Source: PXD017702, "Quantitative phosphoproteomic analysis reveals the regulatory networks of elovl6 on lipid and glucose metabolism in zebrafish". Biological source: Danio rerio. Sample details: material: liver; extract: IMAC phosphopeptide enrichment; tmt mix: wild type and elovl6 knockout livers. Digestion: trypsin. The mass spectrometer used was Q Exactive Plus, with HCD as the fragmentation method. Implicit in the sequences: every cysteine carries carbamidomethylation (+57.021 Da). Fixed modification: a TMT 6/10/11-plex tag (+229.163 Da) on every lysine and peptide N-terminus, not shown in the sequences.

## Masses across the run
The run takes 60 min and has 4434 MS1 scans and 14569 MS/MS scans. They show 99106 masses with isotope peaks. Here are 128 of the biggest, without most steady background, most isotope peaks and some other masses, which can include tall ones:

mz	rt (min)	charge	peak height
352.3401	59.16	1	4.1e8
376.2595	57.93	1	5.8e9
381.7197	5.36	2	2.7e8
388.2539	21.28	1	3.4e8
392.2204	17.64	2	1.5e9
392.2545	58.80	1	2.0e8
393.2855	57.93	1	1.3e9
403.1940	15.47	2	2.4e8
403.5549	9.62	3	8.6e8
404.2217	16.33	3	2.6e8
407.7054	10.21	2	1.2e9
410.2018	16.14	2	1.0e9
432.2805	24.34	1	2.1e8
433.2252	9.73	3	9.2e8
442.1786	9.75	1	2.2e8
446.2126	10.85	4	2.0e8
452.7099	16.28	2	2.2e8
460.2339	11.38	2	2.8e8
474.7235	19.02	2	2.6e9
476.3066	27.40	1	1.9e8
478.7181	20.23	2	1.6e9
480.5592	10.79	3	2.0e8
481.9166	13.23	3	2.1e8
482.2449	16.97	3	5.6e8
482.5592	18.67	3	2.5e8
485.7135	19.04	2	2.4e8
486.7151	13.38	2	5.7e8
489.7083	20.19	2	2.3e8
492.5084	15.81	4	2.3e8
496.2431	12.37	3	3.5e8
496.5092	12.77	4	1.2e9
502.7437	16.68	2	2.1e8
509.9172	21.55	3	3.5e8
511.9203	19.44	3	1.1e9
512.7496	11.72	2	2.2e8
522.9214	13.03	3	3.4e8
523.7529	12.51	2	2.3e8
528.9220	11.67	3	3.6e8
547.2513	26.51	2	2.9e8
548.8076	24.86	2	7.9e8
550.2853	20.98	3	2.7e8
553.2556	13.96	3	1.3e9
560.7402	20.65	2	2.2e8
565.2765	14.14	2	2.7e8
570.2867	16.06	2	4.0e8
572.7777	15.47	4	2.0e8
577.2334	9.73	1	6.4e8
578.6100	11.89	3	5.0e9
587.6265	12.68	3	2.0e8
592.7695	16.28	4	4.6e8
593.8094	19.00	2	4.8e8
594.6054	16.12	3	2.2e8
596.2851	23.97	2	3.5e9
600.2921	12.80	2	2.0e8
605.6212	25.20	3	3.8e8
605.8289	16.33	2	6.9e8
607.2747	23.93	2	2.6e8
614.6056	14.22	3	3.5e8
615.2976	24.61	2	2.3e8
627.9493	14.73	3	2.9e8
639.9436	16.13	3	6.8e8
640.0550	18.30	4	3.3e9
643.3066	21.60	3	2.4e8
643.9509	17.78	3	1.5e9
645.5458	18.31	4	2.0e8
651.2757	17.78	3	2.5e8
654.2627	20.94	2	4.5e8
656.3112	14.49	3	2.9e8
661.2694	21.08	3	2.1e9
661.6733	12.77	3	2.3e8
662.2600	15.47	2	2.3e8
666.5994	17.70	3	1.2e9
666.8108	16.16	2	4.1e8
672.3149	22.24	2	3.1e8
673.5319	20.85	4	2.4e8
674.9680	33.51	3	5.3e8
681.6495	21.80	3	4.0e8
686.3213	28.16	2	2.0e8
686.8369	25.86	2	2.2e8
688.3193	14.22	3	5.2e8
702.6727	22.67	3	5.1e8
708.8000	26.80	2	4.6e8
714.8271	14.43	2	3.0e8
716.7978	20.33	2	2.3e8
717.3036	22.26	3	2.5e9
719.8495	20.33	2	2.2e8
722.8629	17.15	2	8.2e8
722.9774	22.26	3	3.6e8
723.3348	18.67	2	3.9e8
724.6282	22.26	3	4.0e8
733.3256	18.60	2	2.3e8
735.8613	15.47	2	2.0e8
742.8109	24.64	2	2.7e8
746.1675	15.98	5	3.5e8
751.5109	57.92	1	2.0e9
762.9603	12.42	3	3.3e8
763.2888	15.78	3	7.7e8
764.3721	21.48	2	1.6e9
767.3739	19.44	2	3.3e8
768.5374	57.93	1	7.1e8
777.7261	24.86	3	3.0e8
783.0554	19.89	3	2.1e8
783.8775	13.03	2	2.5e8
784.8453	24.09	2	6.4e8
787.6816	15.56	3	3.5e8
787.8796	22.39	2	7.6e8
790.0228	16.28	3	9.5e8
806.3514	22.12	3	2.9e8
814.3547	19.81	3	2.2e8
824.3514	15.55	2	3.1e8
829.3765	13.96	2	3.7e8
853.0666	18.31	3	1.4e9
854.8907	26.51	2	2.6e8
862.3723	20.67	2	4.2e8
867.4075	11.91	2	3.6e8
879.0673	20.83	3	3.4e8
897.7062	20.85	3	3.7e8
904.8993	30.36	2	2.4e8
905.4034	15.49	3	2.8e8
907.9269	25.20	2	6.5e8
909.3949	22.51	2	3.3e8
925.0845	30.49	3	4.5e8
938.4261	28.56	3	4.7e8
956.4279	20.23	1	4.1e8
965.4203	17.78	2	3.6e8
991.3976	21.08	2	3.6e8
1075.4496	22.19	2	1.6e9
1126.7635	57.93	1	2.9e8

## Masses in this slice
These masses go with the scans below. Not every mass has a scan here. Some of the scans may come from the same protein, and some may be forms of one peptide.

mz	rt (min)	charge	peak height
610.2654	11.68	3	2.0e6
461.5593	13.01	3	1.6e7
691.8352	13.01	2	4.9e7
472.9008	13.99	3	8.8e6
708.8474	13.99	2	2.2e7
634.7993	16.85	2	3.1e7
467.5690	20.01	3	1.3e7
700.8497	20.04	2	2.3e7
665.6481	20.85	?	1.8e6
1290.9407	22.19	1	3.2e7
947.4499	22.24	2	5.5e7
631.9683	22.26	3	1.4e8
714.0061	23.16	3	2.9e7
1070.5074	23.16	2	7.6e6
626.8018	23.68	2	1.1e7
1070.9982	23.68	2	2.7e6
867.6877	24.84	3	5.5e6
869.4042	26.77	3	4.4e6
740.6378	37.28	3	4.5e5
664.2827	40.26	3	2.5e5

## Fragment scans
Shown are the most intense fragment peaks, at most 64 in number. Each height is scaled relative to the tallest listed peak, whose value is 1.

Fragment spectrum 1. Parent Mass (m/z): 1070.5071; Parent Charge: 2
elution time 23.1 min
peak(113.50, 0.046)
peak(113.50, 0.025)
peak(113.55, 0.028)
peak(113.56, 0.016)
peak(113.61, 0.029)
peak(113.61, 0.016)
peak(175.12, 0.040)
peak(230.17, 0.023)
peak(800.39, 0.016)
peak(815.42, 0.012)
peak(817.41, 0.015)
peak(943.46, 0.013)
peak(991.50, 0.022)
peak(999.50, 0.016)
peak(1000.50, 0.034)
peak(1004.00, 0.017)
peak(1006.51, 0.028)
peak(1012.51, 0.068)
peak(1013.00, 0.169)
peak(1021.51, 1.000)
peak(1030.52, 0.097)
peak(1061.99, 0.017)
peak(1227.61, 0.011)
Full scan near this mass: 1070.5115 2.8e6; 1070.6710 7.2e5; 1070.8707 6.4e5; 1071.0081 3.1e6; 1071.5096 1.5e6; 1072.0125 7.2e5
Assigned peaks:
* 175.12 = y1 +R
* 1000.50 = y9
* 1227.61 = y11 +IN
* 800.39 = y14^2+ +RSE
* 815.42 = b6-H3PO4
* 817.41 = b14-H3PO4^2+
* 1021.51 = precursor-H3PO4^2+
* 1061.99 = precursor-NH3^2+
* 230.17 = intact tag
Call: SGS[+79.9663]RSEINAGATYQYAR
Match confidence: 0.35
Alternatives: S[+79.9663]GSRSEINAGATYQYAR 0.35; SGSRS[+79.9663]EINAGATYQYAR 0.15
Protein: Desmoplakin-B isoform X1 (dspb, A0AC58I232)

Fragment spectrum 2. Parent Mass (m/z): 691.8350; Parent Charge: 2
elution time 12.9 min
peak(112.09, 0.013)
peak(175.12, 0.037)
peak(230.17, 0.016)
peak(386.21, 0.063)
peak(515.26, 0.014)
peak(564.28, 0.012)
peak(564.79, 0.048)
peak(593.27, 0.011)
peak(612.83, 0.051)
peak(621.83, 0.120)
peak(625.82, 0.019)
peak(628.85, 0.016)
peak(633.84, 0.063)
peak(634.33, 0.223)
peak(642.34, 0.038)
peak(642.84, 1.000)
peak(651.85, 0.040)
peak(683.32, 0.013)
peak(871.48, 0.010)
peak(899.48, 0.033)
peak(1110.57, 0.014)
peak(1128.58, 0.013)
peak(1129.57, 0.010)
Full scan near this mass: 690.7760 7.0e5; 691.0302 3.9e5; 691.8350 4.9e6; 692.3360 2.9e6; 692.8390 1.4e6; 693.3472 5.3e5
Assigned peaks:
* 175.12 = y1 +R
* 386.21 = y3 +PN
* 515.26 = y4 +E
* 899.48 = b6-H3PO4
* 1110.57 = b8-H3PO4
* 642.84 = precursor-H3PO4^2+
* 683.32 = precursor-NH3^2+
* 112.09 = imm R-NH3
* 230.17 = intact tag
Call: S[+79.9663]VSREEPNR
Match confidence: 0.60
Alternatives: SVS[+79.9663]REEPNR 0.30
Protein: Desmoplakin-B isoform X1 (dspb, A0AC58I232)

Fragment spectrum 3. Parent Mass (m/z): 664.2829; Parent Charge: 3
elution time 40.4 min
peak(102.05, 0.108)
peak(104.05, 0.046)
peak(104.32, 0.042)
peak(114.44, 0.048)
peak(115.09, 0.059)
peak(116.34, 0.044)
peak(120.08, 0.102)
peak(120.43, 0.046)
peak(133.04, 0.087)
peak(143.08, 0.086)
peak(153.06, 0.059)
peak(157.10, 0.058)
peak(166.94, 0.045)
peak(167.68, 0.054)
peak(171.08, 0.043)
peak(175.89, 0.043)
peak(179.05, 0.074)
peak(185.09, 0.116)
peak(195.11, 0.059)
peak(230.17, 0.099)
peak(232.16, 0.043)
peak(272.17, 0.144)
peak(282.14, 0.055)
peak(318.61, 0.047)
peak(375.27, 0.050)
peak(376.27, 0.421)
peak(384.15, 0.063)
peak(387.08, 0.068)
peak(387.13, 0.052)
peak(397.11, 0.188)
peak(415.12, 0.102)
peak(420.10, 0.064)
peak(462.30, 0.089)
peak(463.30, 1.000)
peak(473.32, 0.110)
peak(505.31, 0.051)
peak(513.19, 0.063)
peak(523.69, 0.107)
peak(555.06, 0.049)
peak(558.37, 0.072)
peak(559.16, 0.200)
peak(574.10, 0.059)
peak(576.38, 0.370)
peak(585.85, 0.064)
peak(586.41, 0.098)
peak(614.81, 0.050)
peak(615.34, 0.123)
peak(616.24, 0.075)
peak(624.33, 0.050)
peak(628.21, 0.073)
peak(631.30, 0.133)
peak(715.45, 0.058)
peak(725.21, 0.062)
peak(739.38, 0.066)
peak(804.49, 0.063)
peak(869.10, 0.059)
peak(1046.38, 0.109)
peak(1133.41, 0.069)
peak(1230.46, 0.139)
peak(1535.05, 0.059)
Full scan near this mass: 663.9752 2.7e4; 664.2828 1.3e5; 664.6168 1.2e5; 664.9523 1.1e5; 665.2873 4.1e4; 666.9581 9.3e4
Assigned peaks: none
Call: no peptide assigned

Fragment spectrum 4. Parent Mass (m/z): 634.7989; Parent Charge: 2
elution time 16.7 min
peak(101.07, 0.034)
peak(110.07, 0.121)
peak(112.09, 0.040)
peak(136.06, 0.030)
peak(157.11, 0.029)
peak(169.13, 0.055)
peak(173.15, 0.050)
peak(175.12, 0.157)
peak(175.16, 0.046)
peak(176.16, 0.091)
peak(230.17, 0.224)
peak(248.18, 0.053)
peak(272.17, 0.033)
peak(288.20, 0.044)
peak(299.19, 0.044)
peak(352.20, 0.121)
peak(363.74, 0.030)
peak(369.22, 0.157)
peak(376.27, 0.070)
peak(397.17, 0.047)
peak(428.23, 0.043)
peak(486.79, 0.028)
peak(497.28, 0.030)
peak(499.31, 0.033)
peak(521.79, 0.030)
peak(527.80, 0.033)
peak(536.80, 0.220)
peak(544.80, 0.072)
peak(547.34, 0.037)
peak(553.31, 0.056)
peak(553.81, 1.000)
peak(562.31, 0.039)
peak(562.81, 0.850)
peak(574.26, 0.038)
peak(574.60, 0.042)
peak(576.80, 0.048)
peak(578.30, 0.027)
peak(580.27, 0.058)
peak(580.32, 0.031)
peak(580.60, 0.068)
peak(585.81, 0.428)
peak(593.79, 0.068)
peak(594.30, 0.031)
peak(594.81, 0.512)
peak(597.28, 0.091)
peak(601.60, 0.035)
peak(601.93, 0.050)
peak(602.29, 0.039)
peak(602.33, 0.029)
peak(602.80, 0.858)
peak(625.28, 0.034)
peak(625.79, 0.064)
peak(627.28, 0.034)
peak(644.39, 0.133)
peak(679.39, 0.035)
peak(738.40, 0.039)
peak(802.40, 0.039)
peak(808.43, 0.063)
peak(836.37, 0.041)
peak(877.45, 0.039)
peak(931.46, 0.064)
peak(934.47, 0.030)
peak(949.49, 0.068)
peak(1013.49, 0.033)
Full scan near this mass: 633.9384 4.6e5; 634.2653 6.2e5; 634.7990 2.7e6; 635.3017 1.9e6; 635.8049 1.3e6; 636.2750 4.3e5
Assigned peaks:
* 175.12 = y1 +R
* 272.17 = y2 +P
* 369.22 = y3 +P
* 497.28 = y4 +Q
* 397.17 = b1 +S[+79.9663]
* 625.28 = b3 +EV
* 157.11 = y1-H2O
* 352.20 = y3-NH3
* 580.32 = y5-CH4SO
* 679.39 = y6-CH4SO
* 808.43 = y7-CH4SO
* 428.23 = b2-H3PO4
* 802.40 = b5-H3PO4
* 836.37 = b5-CH4SO
* 597.28 = a3
* 585.81 = precursor-H3PO4^2+
* 602.80 = precursor-CH4SO^2+
* 625.79 = precursor-H2O^2+
* 101.07 = imm Q
* 112.09 = imm R-NH3
* 230.17 = intact tag
Call: S[+79.9663]EVM[+15.9949]QPPR
Match confidence: 0.99
Protein: Desmoplakin-B isoform X1 (dspb, A0AC58I232)

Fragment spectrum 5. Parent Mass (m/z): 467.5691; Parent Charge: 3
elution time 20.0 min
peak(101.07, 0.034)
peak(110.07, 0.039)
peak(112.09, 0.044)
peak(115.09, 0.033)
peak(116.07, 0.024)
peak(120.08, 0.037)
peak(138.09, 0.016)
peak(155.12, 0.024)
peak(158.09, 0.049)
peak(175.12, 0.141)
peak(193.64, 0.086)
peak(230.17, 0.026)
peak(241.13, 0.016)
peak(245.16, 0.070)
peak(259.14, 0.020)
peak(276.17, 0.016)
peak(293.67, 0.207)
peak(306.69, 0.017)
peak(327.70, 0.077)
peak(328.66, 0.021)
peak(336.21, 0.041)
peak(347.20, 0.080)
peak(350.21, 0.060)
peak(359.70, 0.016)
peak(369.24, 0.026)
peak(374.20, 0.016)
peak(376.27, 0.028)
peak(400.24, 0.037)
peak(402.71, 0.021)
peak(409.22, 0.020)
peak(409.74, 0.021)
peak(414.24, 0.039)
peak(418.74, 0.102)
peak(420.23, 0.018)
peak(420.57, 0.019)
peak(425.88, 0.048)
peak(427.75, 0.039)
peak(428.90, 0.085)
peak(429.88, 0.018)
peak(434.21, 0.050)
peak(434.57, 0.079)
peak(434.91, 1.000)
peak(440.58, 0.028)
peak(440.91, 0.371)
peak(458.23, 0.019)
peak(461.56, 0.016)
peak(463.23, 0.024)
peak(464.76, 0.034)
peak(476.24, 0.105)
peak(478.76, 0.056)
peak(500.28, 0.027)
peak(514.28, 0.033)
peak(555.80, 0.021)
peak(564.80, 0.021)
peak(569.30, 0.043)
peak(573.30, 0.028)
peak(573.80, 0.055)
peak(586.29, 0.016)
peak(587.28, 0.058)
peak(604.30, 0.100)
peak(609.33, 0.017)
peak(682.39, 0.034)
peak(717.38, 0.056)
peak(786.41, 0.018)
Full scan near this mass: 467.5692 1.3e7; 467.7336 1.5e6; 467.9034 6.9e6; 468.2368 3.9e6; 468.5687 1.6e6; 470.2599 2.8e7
Assigned peaks:
* 175.12 = y1 +R
* 276.17 = y2 +T
* 347.20 = y3 +A
* 476.24 = y4 +E
* 604.30 = y5 +Q
* 717.38 = y6 +I
* 193.64 = b1^2+ +R
* 463.23 = b5^2+
* 158.09 = y1-NH3
* 259.14 = y2-NH3
* 458.23 = y4-H2O
* 586.29 = y5-H2O
* 587.28 = y5-NH3
* 786.41 = y7-H3PO4
* 500.28 = b2-NH3
* 293.67 = b3-H3PO4^2+
* 350.21 = b4-H3PO4^2+
* 414.24 = b5-H3PO4^2+
* 478.76 = b6-H3PO4^2+
* 514.28 = b7-H3PO4^2+
* 564.80 = b8-H3PO4^2+
* 434.91 = precursor-H3PO4^3+
* 461.56 = precursor-H2O^3+
* 101.07 = imm Q
* 112.09 = imm R-NH3
* 230.17 = intact tag
Call: RMS[+79.9663]IQEATR
Match confidence: 0.99
Protein: Desmoplakin-B isoform X1 (dspb, A0AC58I232)

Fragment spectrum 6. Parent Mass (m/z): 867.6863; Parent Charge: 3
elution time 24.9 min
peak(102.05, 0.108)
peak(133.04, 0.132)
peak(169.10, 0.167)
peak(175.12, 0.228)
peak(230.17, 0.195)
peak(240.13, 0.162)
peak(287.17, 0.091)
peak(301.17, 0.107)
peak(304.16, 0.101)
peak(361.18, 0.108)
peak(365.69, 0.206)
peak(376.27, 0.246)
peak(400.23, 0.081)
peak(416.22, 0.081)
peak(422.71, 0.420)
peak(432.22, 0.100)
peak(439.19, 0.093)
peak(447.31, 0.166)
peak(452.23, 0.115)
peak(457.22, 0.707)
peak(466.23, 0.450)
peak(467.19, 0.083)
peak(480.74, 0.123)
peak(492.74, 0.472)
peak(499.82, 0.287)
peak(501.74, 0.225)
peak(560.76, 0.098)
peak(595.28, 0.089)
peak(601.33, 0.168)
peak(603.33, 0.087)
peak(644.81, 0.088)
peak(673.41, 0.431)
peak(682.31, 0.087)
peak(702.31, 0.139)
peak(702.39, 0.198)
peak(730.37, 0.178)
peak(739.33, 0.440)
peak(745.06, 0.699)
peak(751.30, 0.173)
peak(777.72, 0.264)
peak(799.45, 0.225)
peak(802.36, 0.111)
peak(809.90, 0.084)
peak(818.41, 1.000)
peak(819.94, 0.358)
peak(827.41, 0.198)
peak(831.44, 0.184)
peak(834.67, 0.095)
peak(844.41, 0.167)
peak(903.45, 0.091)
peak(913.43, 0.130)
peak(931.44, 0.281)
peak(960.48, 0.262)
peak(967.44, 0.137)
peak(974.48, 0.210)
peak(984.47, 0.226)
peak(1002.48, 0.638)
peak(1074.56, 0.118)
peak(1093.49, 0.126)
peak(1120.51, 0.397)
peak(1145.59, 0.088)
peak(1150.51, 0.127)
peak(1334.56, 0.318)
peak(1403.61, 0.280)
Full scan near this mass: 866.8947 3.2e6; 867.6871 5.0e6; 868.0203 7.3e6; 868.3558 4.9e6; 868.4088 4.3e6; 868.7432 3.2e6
Assigned peaks:
* 175.12 = y1 +R
* 304.16 = y2 +E
* 361.18 = y3 +G
* 432.22 = y4 +A
* 595.28 = y5 +Y
* 682.31 = y6 +S
* 739.33 = y7 +G
* 967.44 = y9 +VE
* 601.33 = b3 +FSH
* 301.17 = b3^2+
* 730.37 = b4 +E
* 365.69 = b4^2+
* 844.41 = b5 +N
* 422.71 = b5^2+
* 931.44 = b6 +S
* 466.23 = b6^2+
* 1002.48 = b7 +A
* 501.74 = b7^2+
* 1093.49 = y11-H3PO4
* 1150.51 = y12-H3PO4
* 751.30 = y15-H3PO4^2+
* 913.43 = b6-H2O
* 457.22 = b6-H2O^2+
* 984.47 = b7-H2O
* 492.74 = b7-H2O^2+
* 903.45 = a6
* 974.48 = a7
* 169.10 = int. AP
* 102.05 = imm E
* 230.17 = intact tag
Call: FSHENSAPSS[+79.9663]GGS[+79.9663]VEGSYAGER
Match confidence: 0.65
Alternatives: FSHENSAPS[+79.9663]SGGS[+79.9663]VEGSYAGER 0.30
Protein: Pyridoxal-dependent decarboxylase domain-containing protein 1 (pdxdc1, Q66HY8)

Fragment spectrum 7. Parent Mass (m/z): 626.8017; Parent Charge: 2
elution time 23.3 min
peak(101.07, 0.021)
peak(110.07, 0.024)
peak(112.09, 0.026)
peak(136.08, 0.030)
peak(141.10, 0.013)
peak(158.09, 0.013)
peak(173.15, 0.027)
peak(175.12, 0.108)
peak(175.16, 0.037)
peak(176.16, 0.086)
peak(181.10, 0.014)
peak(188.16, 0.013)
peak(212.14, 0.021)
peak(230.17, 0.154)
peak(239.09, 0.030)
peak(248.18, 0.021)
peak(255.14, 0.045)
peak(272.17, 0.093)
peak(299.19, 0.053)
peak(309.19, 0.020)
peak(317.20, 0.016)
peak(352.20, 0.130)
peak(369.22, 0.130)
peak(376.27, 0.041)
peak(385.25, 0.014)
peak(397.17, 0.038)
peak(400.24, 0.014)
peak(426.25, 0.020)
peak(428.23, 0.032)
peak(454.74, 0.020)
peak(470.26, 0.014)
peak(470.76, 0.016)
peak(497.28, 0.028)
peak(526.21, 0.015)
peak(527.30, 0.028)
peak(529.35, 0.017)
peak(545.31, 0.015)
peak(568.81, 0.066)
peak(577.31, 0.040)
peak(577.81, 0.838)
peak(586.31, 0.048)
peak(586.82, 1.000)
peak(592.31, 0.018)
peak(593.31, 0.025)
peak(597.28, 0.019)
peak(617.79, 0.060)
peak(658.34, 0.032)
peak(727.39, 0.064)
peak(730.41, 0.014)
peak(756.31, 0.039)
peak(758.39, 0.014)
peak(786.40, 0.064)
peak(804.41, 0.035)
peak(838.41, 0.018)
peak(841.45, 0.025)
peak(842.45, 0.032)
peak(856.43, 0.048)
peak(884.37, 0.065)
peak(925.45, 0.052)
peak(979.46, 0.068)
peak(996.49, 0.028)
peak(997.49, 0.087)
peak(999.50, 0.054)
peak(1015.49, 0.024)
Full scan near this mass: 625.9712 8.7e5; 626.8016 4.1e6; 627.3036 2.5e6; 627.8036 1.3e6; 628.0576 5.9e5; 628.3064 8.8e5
Relative to scan 4, this peptide measures about 15.99 Da lighter. Recurring here: that scan's b1, y1, y2, y3 and y4.
Assigned peaks:
* 175.12 = y1 +R
* 272.17 = y2 +P
* 369.22 = y3 +P
* 497.28 = y4 +Q
* 727.39 = y6 +VM
* 856.43 = y7 +E
* 397.17 = b1 +S[+79.9663]
* 526.21 = b2 +E
* 756.31 = b4 +VM
* 884.37 = b5 +Q
* 158.09 = y1-NH3
* 255.14 = y2-NH3
* 352.20 = y3-NH3
* 838.41 = y7-H2O
* 428.23 = b2-H3PO4
* 527.30 = b3-H3PO4
* 658.34 = b4-H3PO4
* 786.40 = b5-H3PO4
* 597.28 = a3
* 577.81 = precursor-H3PO4^2+
* 617.79 = precursor-H2O^2+
* 112.09 = imm R-NH3
* 230.17 = intact tag
Call: S[+79.9663]EVMQPPR
Match confidence: 0.99
Protein: Desmoplakin-B isoform X1 (dspb, A0AC58I232)

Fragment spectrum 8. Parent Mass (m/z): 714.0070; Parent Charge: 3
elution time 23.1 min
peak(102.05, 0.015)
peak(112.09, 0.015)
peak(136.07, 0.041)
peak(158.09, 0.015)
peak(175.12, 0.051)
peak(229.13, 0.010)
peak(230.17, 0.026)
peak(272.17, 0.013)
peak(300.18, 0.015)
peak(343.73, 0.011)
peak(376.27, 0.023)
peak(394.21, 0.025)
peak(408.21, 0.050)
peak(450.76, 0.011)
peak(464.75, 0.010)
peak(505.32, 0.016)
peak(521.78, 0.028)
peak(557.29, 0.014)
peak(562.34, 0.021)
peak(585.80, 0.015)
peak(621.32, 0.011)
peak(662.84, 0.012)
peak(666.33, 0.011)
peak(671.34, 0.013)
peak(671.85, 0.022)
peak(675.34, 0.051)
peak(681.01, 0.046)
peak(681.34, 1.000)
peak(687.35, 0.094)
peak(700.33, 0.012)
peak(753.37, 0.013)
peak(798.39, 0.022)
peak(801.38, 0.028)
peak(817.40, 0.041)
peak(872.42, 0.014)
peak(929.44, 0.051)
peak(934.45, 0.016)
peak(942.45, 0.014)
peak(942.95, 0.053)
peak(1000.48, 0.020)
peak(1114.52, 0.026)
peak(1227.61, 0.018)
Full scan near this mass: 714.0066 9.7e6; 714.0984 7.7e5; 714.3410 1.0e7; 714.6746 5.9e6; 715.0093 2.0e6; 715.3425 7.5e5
Assigned peaks:
* 175.12 = y1 +R
* 700.33 = y5
* 801.38 = y6 +T
* 872.42 = y7 +A
* 929.44 = y8 +G
* 1000.48 = y9 +A
* 1114.52 = y10 +N
* 1227.61 = y11 +I
* 158.09 = y1-NH3
* 229.13 = y2-NH3
* 300.18 = b4-H3PO4^2+
* 408.21 = b6-H3PO4^2+
* 464.75 = b7-H3PO4^2+
* 521.78 = b8-H3PO4^2+
* 557.29 = b9-H3PO4^2+
* 585.80 = b10-H3PO4^2+
* 621.32 = b11-H3PO4^2+
* 671.85 = b12-H3PO4^2+
* 753.37 = b13-H3PO4^2+
* 817.40 = b14-H3PO4^2+
* 934.45 = b16-H3PO4^2+
* 681.34 = precursor-H3PO4^3+
* 102.05 = imm E
* 112.09 = imm R-NH3
* 136.07 = imm Y
* 230.17 = intact tag
Call: S[+79.9663]GSRSEINAGATYQYAR
Match confidence: 0.70
Alternatives: SGS[+79.9663]RSEINAGATYQYAR 0.20
Protein: Desmoplakin-B isoform X1 (dspb, A0AC58I232)

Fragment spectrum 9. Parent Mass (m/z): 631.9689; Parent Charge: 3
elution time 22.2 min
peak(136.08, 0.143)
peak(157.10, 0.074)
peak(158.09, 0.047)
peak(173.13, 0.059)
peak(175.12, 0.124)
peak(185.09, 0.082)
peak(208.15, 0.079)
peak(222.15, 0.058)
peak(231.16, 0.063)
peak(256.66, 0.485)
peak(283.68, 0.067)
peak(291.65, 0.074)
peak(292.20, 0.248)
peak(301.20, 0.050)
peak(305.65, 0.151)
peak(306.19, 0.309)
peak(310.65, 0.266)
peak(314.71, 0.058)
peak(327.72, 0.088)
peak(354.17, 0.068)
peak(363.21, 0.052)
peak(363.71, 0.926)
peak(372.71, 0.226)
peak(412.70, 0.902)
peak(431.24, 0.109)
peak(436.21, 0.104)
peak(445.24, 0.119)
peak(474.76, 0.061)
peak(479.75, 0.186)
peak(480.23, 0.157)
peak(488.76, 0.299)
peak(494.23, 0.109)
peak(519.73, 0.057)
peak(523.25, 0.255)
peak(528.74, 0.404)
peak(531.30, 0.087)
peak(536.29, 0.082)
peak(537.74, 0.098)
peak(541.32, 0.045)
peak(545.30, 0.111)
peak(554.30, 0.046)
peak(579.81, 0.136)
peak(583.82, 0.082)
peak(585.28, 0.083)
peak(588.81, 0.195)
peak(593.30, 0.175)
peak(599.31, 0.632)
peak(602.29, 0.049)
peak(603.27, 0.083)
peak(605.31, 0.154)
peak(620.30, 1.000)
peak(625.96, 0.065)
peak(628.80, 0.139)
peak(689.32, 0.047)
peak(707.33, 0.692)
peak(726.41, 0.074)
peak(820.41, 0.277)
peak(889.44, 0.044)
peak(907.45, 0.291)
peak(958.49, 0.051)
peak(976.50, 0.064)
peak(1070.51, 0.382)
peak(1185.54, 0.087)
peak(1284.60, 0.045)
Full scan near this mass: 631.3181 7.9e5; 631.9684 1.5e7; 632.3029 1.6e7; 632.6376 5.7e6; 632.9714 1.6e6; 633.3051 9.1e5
Assigned peaks:
* 175.12 = y1 +R
* 436.21 = y4 +SSS
* 523.25 = y5 +S
* 620.30 = y6 +P
* 310.65 = y6^2+
* 707.33 = y7 +S
* 354.17 = y7^2+
* 820.41 = y8 +L
* 907.45 = y9 +S
* 1070.51 = y10 +Y
* 1185.54 = y11 +D
* 1284.60 = y12 +V
* 222.15 = b2^2+ +RG
* 305.65 = b3^2+ +S[+79.9663]
* 412.70 = b5^2+ +VD
* 494.23 = b6^2+ +Y
* 537.74 = b7^2+ +S
* 158.09 = y1-NH3
* 602.29 = y6-H2O
* 603.27 = y6-NH3
* 689.32 = y7-H2O
* 889.44 = y9-H2O
* 256.66 = b3-H3PO4^2+
* 306.19 = b4-H3PO4^2+
* 726.41 = b5-H3PO4
* 363.71 = b5-H3PO4^2+
* 445.24 = b6-H3PO4^2+
* 976.50 = b7-H3PO4
* 488.76 = b7-H3PO4^2+
* 528.74 = b7-H2O^2+
* 545.30 = b8-H3PO4^2+
* 585.28 = b8-H2O^2+
* 588.81 = b9-H3PO4^2+
* 628.80 = b9-H2O^2+
* 599.31 = precursor-H3PO4^3+
* 625.96 = precursor-H2O^3+
* 157.10 = int. SP-CO
* 185.09 = int. SP
* 136.08 = imm Y
Call: RGS[+79.9663]VDYSLSPSSSSR
Match confidence: 0.99
Protein: Desmoplakin-B isoform X1 (dspb, A0AC58I232)

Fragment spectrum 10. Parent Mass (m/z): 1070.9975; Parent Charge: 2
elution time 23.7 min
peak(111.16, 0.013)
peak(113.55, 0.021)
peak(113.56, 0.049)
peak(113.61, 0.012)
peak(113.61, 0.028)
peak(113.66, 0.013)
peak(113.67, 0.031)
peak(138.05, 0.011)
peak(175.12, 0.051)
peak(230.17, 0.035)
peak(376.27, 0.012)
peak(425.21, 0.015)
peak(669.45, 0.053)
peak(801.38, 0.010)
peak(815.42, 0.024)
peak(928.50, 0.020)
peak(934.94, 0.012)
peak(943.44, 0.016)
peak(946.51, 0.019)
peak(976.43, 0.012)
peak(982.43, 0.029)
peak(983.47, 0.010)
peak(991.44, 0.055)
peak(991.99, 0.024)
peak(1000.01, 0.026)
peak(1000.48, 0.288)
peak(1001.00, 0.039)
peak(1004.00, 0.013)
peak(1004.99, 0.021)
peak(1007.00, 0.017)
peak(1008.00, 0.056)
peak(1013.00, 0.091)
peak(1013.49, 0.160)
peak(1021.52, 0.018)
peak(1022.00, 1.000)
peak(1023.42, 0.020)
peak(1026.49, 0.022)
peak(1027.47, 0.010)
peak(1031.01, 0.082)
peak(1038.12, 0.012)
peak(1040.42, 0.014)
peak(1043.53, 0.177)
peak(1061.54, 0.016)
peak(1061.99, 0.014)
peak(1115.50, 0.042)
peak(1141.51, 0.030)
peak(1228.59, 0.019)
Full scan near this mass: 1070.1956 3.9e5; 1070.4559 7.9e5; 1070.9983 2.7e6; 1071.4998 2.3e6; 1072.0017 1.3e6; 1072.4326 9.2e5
Assigned peaks:
* 175.12 = y1 +R
* 801.38 = y6
* 1000.48 = y9 +AGA
* 1115.50 = y10 +N[+0.9840]
* 1228.59 = y11 +I
* 1141.51 = b8
* 815.42 = b6-H3PO4
* 928.50 = b7-H3PO4
* 1043.53 = b8-H3PO4
* 1022.00 = precursor-H3PO4^2+
* 1061.99 = precursor-H2O^2+
* 230.17 = intact tag
Call: SGSRS[+79.9663]EIN[+0.9840]AGATYQYAR
Match confidence: 0.75
Alternatives: anything else 0.25
Protein: Desmoplakin-B isoform X1 (dspb, A0AC58I232), if the peptide is right

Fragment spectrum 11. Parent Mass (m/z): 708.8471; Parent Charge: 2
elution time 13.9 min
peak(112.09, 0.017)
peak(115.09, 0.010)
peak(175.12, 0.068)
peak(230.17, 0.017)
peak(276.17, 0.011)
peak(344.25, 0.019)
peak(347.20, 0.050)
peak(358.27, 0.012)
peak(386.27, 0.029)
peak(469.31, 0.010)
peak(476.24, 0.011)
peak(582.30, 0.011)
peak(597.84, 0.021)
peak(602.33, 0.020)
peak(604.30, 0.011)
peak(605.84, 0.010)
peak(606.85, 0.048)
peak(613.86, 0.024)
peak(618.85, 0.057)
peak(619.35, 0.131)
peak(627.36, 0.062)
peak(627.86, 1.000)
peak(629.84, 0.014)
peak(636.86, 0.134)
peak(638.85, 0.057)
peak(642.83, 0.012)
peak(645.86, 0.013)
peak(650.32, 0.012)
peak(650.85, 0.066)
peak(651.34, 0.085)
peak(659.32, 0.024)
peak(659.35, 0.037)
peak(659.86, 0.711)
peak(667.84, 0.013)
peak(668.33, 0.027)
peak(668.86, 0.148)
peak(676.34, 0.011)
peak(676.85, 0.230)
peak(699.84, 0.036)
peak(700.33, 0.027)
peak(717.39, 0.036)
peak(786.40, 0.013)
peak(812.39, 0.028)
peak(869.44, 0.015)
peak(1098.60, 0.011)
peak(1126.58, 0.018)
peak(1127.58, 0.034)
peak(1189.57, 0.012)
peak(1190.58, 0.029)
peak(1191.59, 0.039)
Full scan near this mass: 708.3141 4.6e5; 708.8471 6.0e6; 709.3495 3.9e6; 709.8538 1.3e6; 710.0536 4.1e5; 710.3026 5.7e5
Compared with scan 5, this peptide measures about 15.99 Da heavier. The peaks in common include scan 5's y1, y2, y3, y4, y5 and y6.
Assigned peaks:
* 175.12 = y1 +R
* 276.17 = y2 +T
* 347.20 = y3 +A
* 476.24 = y4 +E
* 604.30 = y5 +Q
* 717.39 = y6 +I
* 386.27 = b1 +R
* 786.40 = y7-H3PO4
* 469.31 = b2-CH4SO
* 602.33 = b3-H3PO4
* 358.27 = a1
* 659.86 = precursor-H3PO4^2+
* 676.85 = precursor-CH4SO^2+
* 699.84 = precursor-H2O^2+
* 700.33 = precursor-NH3^2+
* 112.09 = imm R-NH3
* 230.17 = intact tag
Call: RM[+15.9949]S[+79.9663]IQEATR
Match confidence: 0.99
Protein: Desmoplakin-B isoform X1 (dspb, A0AC58I232)

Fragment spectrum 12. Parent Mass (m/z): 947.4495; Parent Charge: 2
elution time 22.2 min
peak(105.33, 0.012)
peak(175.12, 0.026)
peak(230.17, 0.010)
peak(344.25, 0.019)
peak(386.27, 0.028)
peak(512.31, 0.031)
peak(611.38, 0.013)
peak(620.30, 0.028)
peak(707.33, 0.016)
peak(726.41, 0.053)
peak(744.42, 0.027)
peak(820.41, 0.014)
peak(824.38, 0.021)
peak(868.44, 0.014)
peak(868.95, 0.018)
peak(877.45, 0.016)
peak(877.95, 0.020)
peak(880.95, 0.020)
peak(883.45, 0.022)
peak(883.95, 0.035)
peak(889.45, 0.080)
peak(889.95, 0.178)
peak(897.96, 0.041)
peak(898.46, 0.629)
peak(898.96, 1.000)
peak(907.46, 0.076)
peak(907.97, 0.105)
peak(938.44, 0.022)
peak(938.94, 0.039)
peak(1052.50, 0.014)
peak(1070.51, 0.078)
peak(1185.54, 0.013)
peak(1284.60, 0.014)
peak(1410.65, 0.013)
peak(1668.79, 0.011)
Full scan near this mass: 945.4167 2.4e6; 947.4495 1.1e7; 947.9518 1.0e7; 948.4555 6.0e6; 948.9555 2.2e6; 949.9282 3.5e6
The same neutral mass as scan 9, at another charge and at about the same time. Shared peaks include that scan's y1, y6, y7, y8, y10, y11 and y12.
Assigned peaks:
* 175.12 = y1 +R
* 620.30 = y6
* 707.33 = y7 +S
* 820.41 = y8 +L
* 1070.51 = y10 +YS
* 1185.54 = y11 +D
* 1284.60 = y12 +V
* 386.27 = b1 +R
* 824.38 = b5
* 1052.50 = y10-H2O
* 1410.65 = y14-H3PO4
* 512.31 = b3-H3PO4
* 611.38 = b4-H3PO4
* 726.41 = b5-H3PO4
* 898.46 = precursor-H3PO4^2+
* 938.44 = precursor-H2O^2+
* 938.94 = precursor-NH3^2+
* 230.17 = intact tag
* 898.96 = precursor-H3PO4^2+ iso1
Call: RGS[+79.9663]VDYSLSPSSSSR
Match confidence: 0.99
Protein: Desmoplakin-B isoform X1 (dspb, A0AC58I232)

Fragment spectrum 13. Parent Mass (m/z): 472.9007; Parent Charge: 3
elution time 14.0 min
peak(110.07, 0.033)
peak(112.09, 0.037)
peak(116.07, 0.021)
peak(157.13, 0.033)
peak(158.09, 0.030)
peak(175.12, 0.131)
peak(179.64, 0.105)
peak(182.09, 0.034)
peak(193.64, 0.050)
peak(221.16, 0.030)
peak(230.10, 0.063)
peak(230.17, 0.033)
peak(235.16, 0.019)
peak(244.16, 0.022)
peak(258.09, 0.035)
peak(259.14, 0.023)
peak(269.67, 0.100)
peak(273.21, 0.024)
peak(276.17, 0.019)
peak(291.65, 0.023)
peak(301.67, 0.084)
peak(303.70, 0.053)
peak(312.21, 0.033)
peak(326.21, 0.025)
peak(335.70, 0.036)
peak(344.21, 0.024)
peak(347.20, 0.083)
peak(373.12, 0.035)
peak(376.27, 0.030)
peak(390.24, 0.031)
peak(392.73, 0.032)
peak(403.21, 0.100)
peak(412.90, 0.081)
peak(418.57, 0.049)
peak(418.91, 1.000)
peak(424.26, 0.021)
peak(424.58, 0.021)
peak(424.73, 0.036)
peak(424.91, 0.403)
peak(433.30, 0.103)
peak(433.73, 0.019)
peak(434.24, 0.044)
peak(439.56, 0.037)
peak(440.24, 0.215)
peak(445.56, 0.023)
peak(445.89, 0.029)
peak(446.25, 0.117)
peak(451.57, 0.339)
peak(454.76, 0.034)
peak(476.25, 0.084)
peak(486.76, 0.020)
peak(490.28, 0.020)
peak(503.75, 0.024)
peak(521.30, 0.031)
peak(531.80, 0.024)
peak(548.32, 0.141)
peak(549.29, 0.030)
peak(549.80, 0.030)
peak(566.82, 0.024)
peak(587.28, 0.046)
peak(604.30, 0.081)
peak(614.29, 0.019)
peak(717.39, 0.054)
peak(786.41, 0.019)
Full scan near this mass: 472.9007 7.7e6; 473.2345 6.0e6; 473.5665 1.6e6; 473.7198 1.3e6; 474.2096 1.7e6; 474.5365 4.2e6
Same neutral mass as scan 11, at another charge and at about the same time. Recurring here: scan 11's y1, y2, y3, y4, y5 and y6.
Assigned peaks:
* 175.12 = y1 +R
* 276.17 = y2 +T
* 347.20 = y3 +A
* 476.25 = y4 +E
* 604.30 = y5 +Q
* 717.39 = y6 +I
* 193.64 = b1^2+ +R
* 158.09 = y1-NH3
* 259.14 = y2-NH3
* 587.28 = y5-NH3
* 786.41 = y7-H3PO4
* 301.67 = b3-H3PO4^2+
* 486.76 = b6-H3PO4^2+
* 440.24 = precursor-H3PO4^3+
* 451.57 = precursor-CH4SO^3+
* 112.09 = imm R-NH3
* 230.17 = intact tag
Call: RM[+15.9949]S[+79.9663]IQEATR
Match confidence: 0.99
Protein: Desmoplakin-B isoform X1 (dspb, A0AC58I232)

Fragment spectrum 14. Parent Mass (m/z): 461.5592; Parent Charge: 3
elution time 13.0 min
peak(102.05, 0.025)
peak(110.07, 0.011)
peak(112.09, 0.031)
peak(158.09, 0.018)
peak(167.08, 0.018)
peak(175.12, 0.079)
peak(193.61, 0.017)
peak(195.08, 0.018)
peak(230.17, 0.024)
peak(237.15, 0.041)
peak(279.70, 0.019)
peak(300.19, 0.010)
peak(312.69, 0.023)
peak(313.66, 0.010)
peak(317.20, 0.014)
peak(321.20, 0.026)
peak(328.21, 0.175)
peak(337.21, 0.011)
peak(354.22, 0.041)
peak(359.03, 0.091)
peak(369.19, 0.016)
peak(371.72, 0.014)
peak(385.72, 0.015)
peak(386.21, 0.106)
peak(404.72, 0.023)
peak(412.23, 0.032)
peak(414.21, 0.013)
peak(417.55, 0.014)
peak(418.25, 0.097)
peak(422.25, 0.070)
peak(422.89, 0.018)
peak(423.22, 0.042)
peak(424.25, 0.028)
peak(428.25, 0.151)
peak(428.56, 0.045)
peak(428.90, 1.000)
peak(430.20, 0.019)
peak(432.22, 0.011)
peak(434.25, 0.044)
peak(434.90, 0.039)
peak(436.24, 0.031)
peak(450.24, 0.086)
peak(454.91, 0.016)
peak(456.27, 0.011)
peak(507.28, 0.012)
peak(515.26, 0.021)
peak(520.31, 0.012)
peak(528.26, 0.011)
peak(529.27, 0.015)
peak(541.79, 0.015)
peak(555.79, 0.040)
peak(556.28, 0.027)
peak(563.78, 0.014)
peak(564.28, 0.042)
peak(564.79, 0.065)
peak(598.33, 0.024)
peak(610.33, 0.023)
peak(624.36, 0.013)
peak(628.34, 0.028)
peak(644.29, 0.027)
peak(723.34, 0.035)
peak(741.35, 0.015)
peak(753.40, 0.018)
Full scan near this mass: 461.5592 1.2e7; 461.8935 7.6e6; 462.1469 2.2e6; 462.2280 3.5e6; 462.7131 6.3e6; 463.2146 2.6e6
Assigned peaks:
* 175.12 = y1 +R
* 386.21 = y3 +PN
* 193.61 = y3^2+
* 515.26 = y4 +E
* 644.29 = y5 +E
* 317.20 = b1 +S
* 158.09 = y1-NH3
* 369.19 = y3-NH3
* 321.20 = b4-H3PO4^2+
* 385.72 = b5-H3PO4^2+
* 450.24 = b6-H3PO4^2+
* 555.79 = b8-H3PO4^2+
* 428.90 = precursor-H3PO4^3+
* 102.05 = imm E
* 112.09 = imm R-NH3
* 230.17 = intact tag
Call: SVS[+79.9663]REEPNR
Match confidence: 0.85
Alternatives: S[+79.9663]VSREEPNR 0.15
Protein: Desmoplakin-B isoform X1 (dspb, A0AC58I232)

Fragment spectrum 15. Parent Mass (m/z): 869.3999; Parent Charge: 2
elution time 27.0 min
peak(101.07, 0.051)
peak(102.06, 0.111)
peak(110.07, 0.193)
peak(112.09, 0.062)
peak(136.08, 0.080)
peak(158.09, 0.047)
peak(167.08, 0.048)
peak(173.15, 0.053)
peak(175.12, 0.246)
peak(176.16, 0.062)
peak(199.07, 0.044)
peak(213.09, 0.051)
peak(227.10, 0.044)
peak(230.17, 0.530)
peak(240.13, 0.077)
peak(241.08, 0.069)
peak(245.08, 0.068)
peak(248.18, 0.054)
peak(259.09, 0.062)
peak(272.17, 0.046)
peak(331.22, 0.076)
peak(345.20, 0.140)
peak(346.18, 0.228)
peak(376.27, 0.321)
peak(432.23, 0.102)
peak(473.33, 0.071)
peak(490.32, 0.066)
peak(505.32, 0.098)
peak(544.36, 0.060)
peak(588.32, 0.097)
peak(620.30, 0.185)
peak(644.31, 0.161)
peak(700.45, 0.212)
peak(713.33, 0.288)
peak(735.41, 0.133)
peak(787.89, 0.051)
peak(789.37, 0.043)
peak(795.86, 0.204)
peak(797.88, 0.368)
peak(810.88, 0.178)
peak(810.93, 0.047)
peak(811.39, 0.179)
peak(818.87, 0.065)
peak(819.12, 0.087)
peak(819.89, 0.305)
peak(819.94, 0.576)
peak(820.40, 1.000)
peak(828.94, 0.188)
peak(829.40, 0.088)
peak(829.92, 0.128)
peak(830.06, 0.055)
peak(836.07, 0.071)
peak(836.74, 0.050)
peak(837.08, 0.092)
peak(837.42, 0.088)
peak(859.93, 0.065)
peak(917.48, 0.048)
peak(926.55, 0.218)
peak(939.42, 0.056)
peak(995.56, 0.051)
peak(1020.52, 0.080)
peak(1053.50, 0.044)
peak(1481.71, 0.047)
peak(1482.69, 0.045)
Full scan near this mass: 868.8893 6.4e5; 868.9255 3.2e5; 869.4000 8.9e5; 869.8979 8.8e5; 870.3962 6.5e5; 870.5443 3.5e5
Assigned peaks:
* 175.12 = y1 +R
* 620.30 = y6
* 588.32 = b4
* 158.09 = y1-NH3
* 1020.52 = b8-H3PO4
* 820.40 = precursor-H3PO4^2+
* 112.09 = imm R-NH3
* 136.08 = imm Y
* 230.17 = intact tag
Call: GSVDYSLS[+79.9663]PSSSSR
Match confidence: 0.30
Alternatives: GSVDYS[+79.9663]LSPSSSSR 0.25; anything else 0.45
Protein: Desmoplakin-B isoform X1 (dspb, A0AC58I232), if the peptide is right

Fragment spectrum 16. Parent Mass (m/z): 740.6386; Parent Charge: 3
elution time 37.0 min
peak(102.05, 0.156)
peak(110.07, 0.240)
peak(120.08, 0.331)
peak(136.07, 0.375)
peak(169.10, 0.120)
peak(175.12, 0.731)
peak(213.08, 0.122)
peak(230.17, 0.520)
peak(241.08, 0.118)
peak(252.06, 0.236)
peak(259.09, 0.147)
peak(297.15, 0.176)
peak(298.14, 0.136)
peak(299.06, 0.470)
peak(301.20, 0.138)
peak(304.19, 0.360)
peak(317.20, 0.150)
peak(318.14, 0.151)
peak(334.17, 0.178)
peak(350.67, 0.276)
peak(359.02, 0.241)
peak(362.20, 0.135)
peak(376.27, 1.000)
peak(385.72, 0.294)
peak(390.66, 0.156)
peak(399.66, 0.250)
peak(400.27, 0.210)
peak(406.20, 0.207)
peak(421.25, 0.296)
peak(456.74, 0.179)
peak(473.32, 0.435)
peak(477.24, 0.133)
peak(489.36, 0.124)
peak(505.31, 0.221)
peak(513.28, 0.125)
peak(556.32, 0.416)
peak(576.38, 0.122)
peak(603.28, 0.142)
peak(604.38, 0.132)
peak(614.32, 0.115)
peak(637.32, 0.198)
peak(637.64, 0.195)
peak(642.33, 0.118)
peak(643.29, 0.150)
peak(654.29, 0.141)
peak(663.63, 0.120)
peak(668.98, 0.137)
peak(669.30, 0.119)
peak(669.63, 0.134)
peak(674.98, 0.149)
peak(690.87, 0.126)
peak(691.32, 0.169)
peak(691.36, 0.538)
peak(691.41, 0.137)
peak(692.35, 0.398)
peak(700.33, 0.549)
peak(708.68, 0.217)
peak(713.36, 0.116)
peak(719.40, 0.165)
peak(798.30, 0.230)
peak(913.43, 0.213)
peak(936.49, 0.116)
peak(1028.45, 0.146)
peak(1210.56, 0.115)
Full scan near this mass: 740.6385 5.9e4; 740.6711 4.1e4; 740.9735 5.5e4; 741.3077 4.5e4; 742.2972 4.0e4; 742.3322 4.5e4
Assigned peaks:
* 175.12 = y1 +R
* 406.20 = y4 +SGS
* 477.24 = y5 +A
* 798.30 = y8 +PGS[+79.9663]
* 399.66 = y8^2+
* 400.27 = b2 +GI
* 654.29 = b4 +SS[+79.9663]
* 1028.45 = b7 +PYN
* 603.28 = y7-H3PO4
* 700.33 = y8-H3PO4
* 350.67 = y8-H3PO4^2+
* 556.32 = b4-H3PO4
* 1210.56 = b9-H3PO4
* 136.07 = imm Y
* 230.17 = intact tag
Call: GISS[+79.9663]PYNLS[+79.9663]NPGS[+79.9663]ASGSR
Match confidence: 0.70
Alternatives: GIS[+79.9663]SPYNLS[+79.9663]NPGS[+79.9663]ASGSR 0.25
Protein: Desmoplakin-B isoform X1 (dspb, A0AC58I232)

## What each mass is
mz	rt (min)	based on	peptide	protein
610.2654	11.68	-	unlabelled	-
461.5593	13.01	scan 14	SVS[+79.9663]REEPNR (site uncertain)	dspb
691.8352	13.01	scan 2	S[+79.9663]VSREEPNR (site uncertain)	dspb
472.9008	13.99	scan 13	RM[+15.9949]S[+79.9663]IQEATR	dspb
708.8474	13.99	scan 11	RM[+15.9949]S[+79.9663]IQEATR	dspb
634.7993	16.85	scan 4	S[+79.9663]EVM[+15.9949]QPPR	dspb
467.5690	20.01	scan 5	RMS[+79.9663]IQEATR	dspb
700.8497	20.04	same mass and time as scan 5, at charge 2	RMS[+79.9663]IQEATR	dspb
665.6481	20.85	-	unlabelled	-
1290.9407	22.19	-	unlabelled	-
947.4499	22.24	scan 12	RGS[+79.9663]VDYSLSPSSSSR	dspb
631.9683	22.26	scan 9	RGS[+79.9663]VDYSLSPSSSSR	dspb
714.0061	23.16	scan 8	S[+79.9663]GSRSEINAGATYQYAR (site uncertain)	dspb
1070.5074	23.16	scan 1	SGS[+79.9663]RSEINAGATYQYAR (site uncertain)	dspb
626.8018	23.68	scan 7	S[+79.9663]EVMQPPR	dspb
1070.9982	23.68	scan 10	SGSRS[+79.9663]EIN[+0.9840]AGATYQYAR (uncertain)	dspb, if the peptide is right
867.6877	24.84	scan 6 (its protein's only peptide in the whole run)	FSHENSAPSS[+79.9663]GGS[+79.9663]VEGSYAGER (site uncertain)	pdxdc1 (rests on one peptide)
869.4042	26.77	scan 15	GSVDYSLS[+79.9663]PSSSSR (only a guess)	dspb, if the peptide is right
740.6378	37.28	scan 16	GISS[+79.9663]PYNLS[+79.9663]NPGS[+79.9663]ASGSR (site uncertain)	dspb
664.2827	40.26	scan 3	unlabelled	-

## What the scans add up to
- Scans 1, 2, 4, 5, 7, 8, 9, 11, 12, 13, 14 and 16: 6 peptides of Desmoplakin-B isoform X1 (dspb, A0AC58I232). These scans cover residues 17-41, 178-186, 2519-2527, 2663-2680 and 2685-2699 of its 2716 residues. Scans 10 and 15 may belong here too.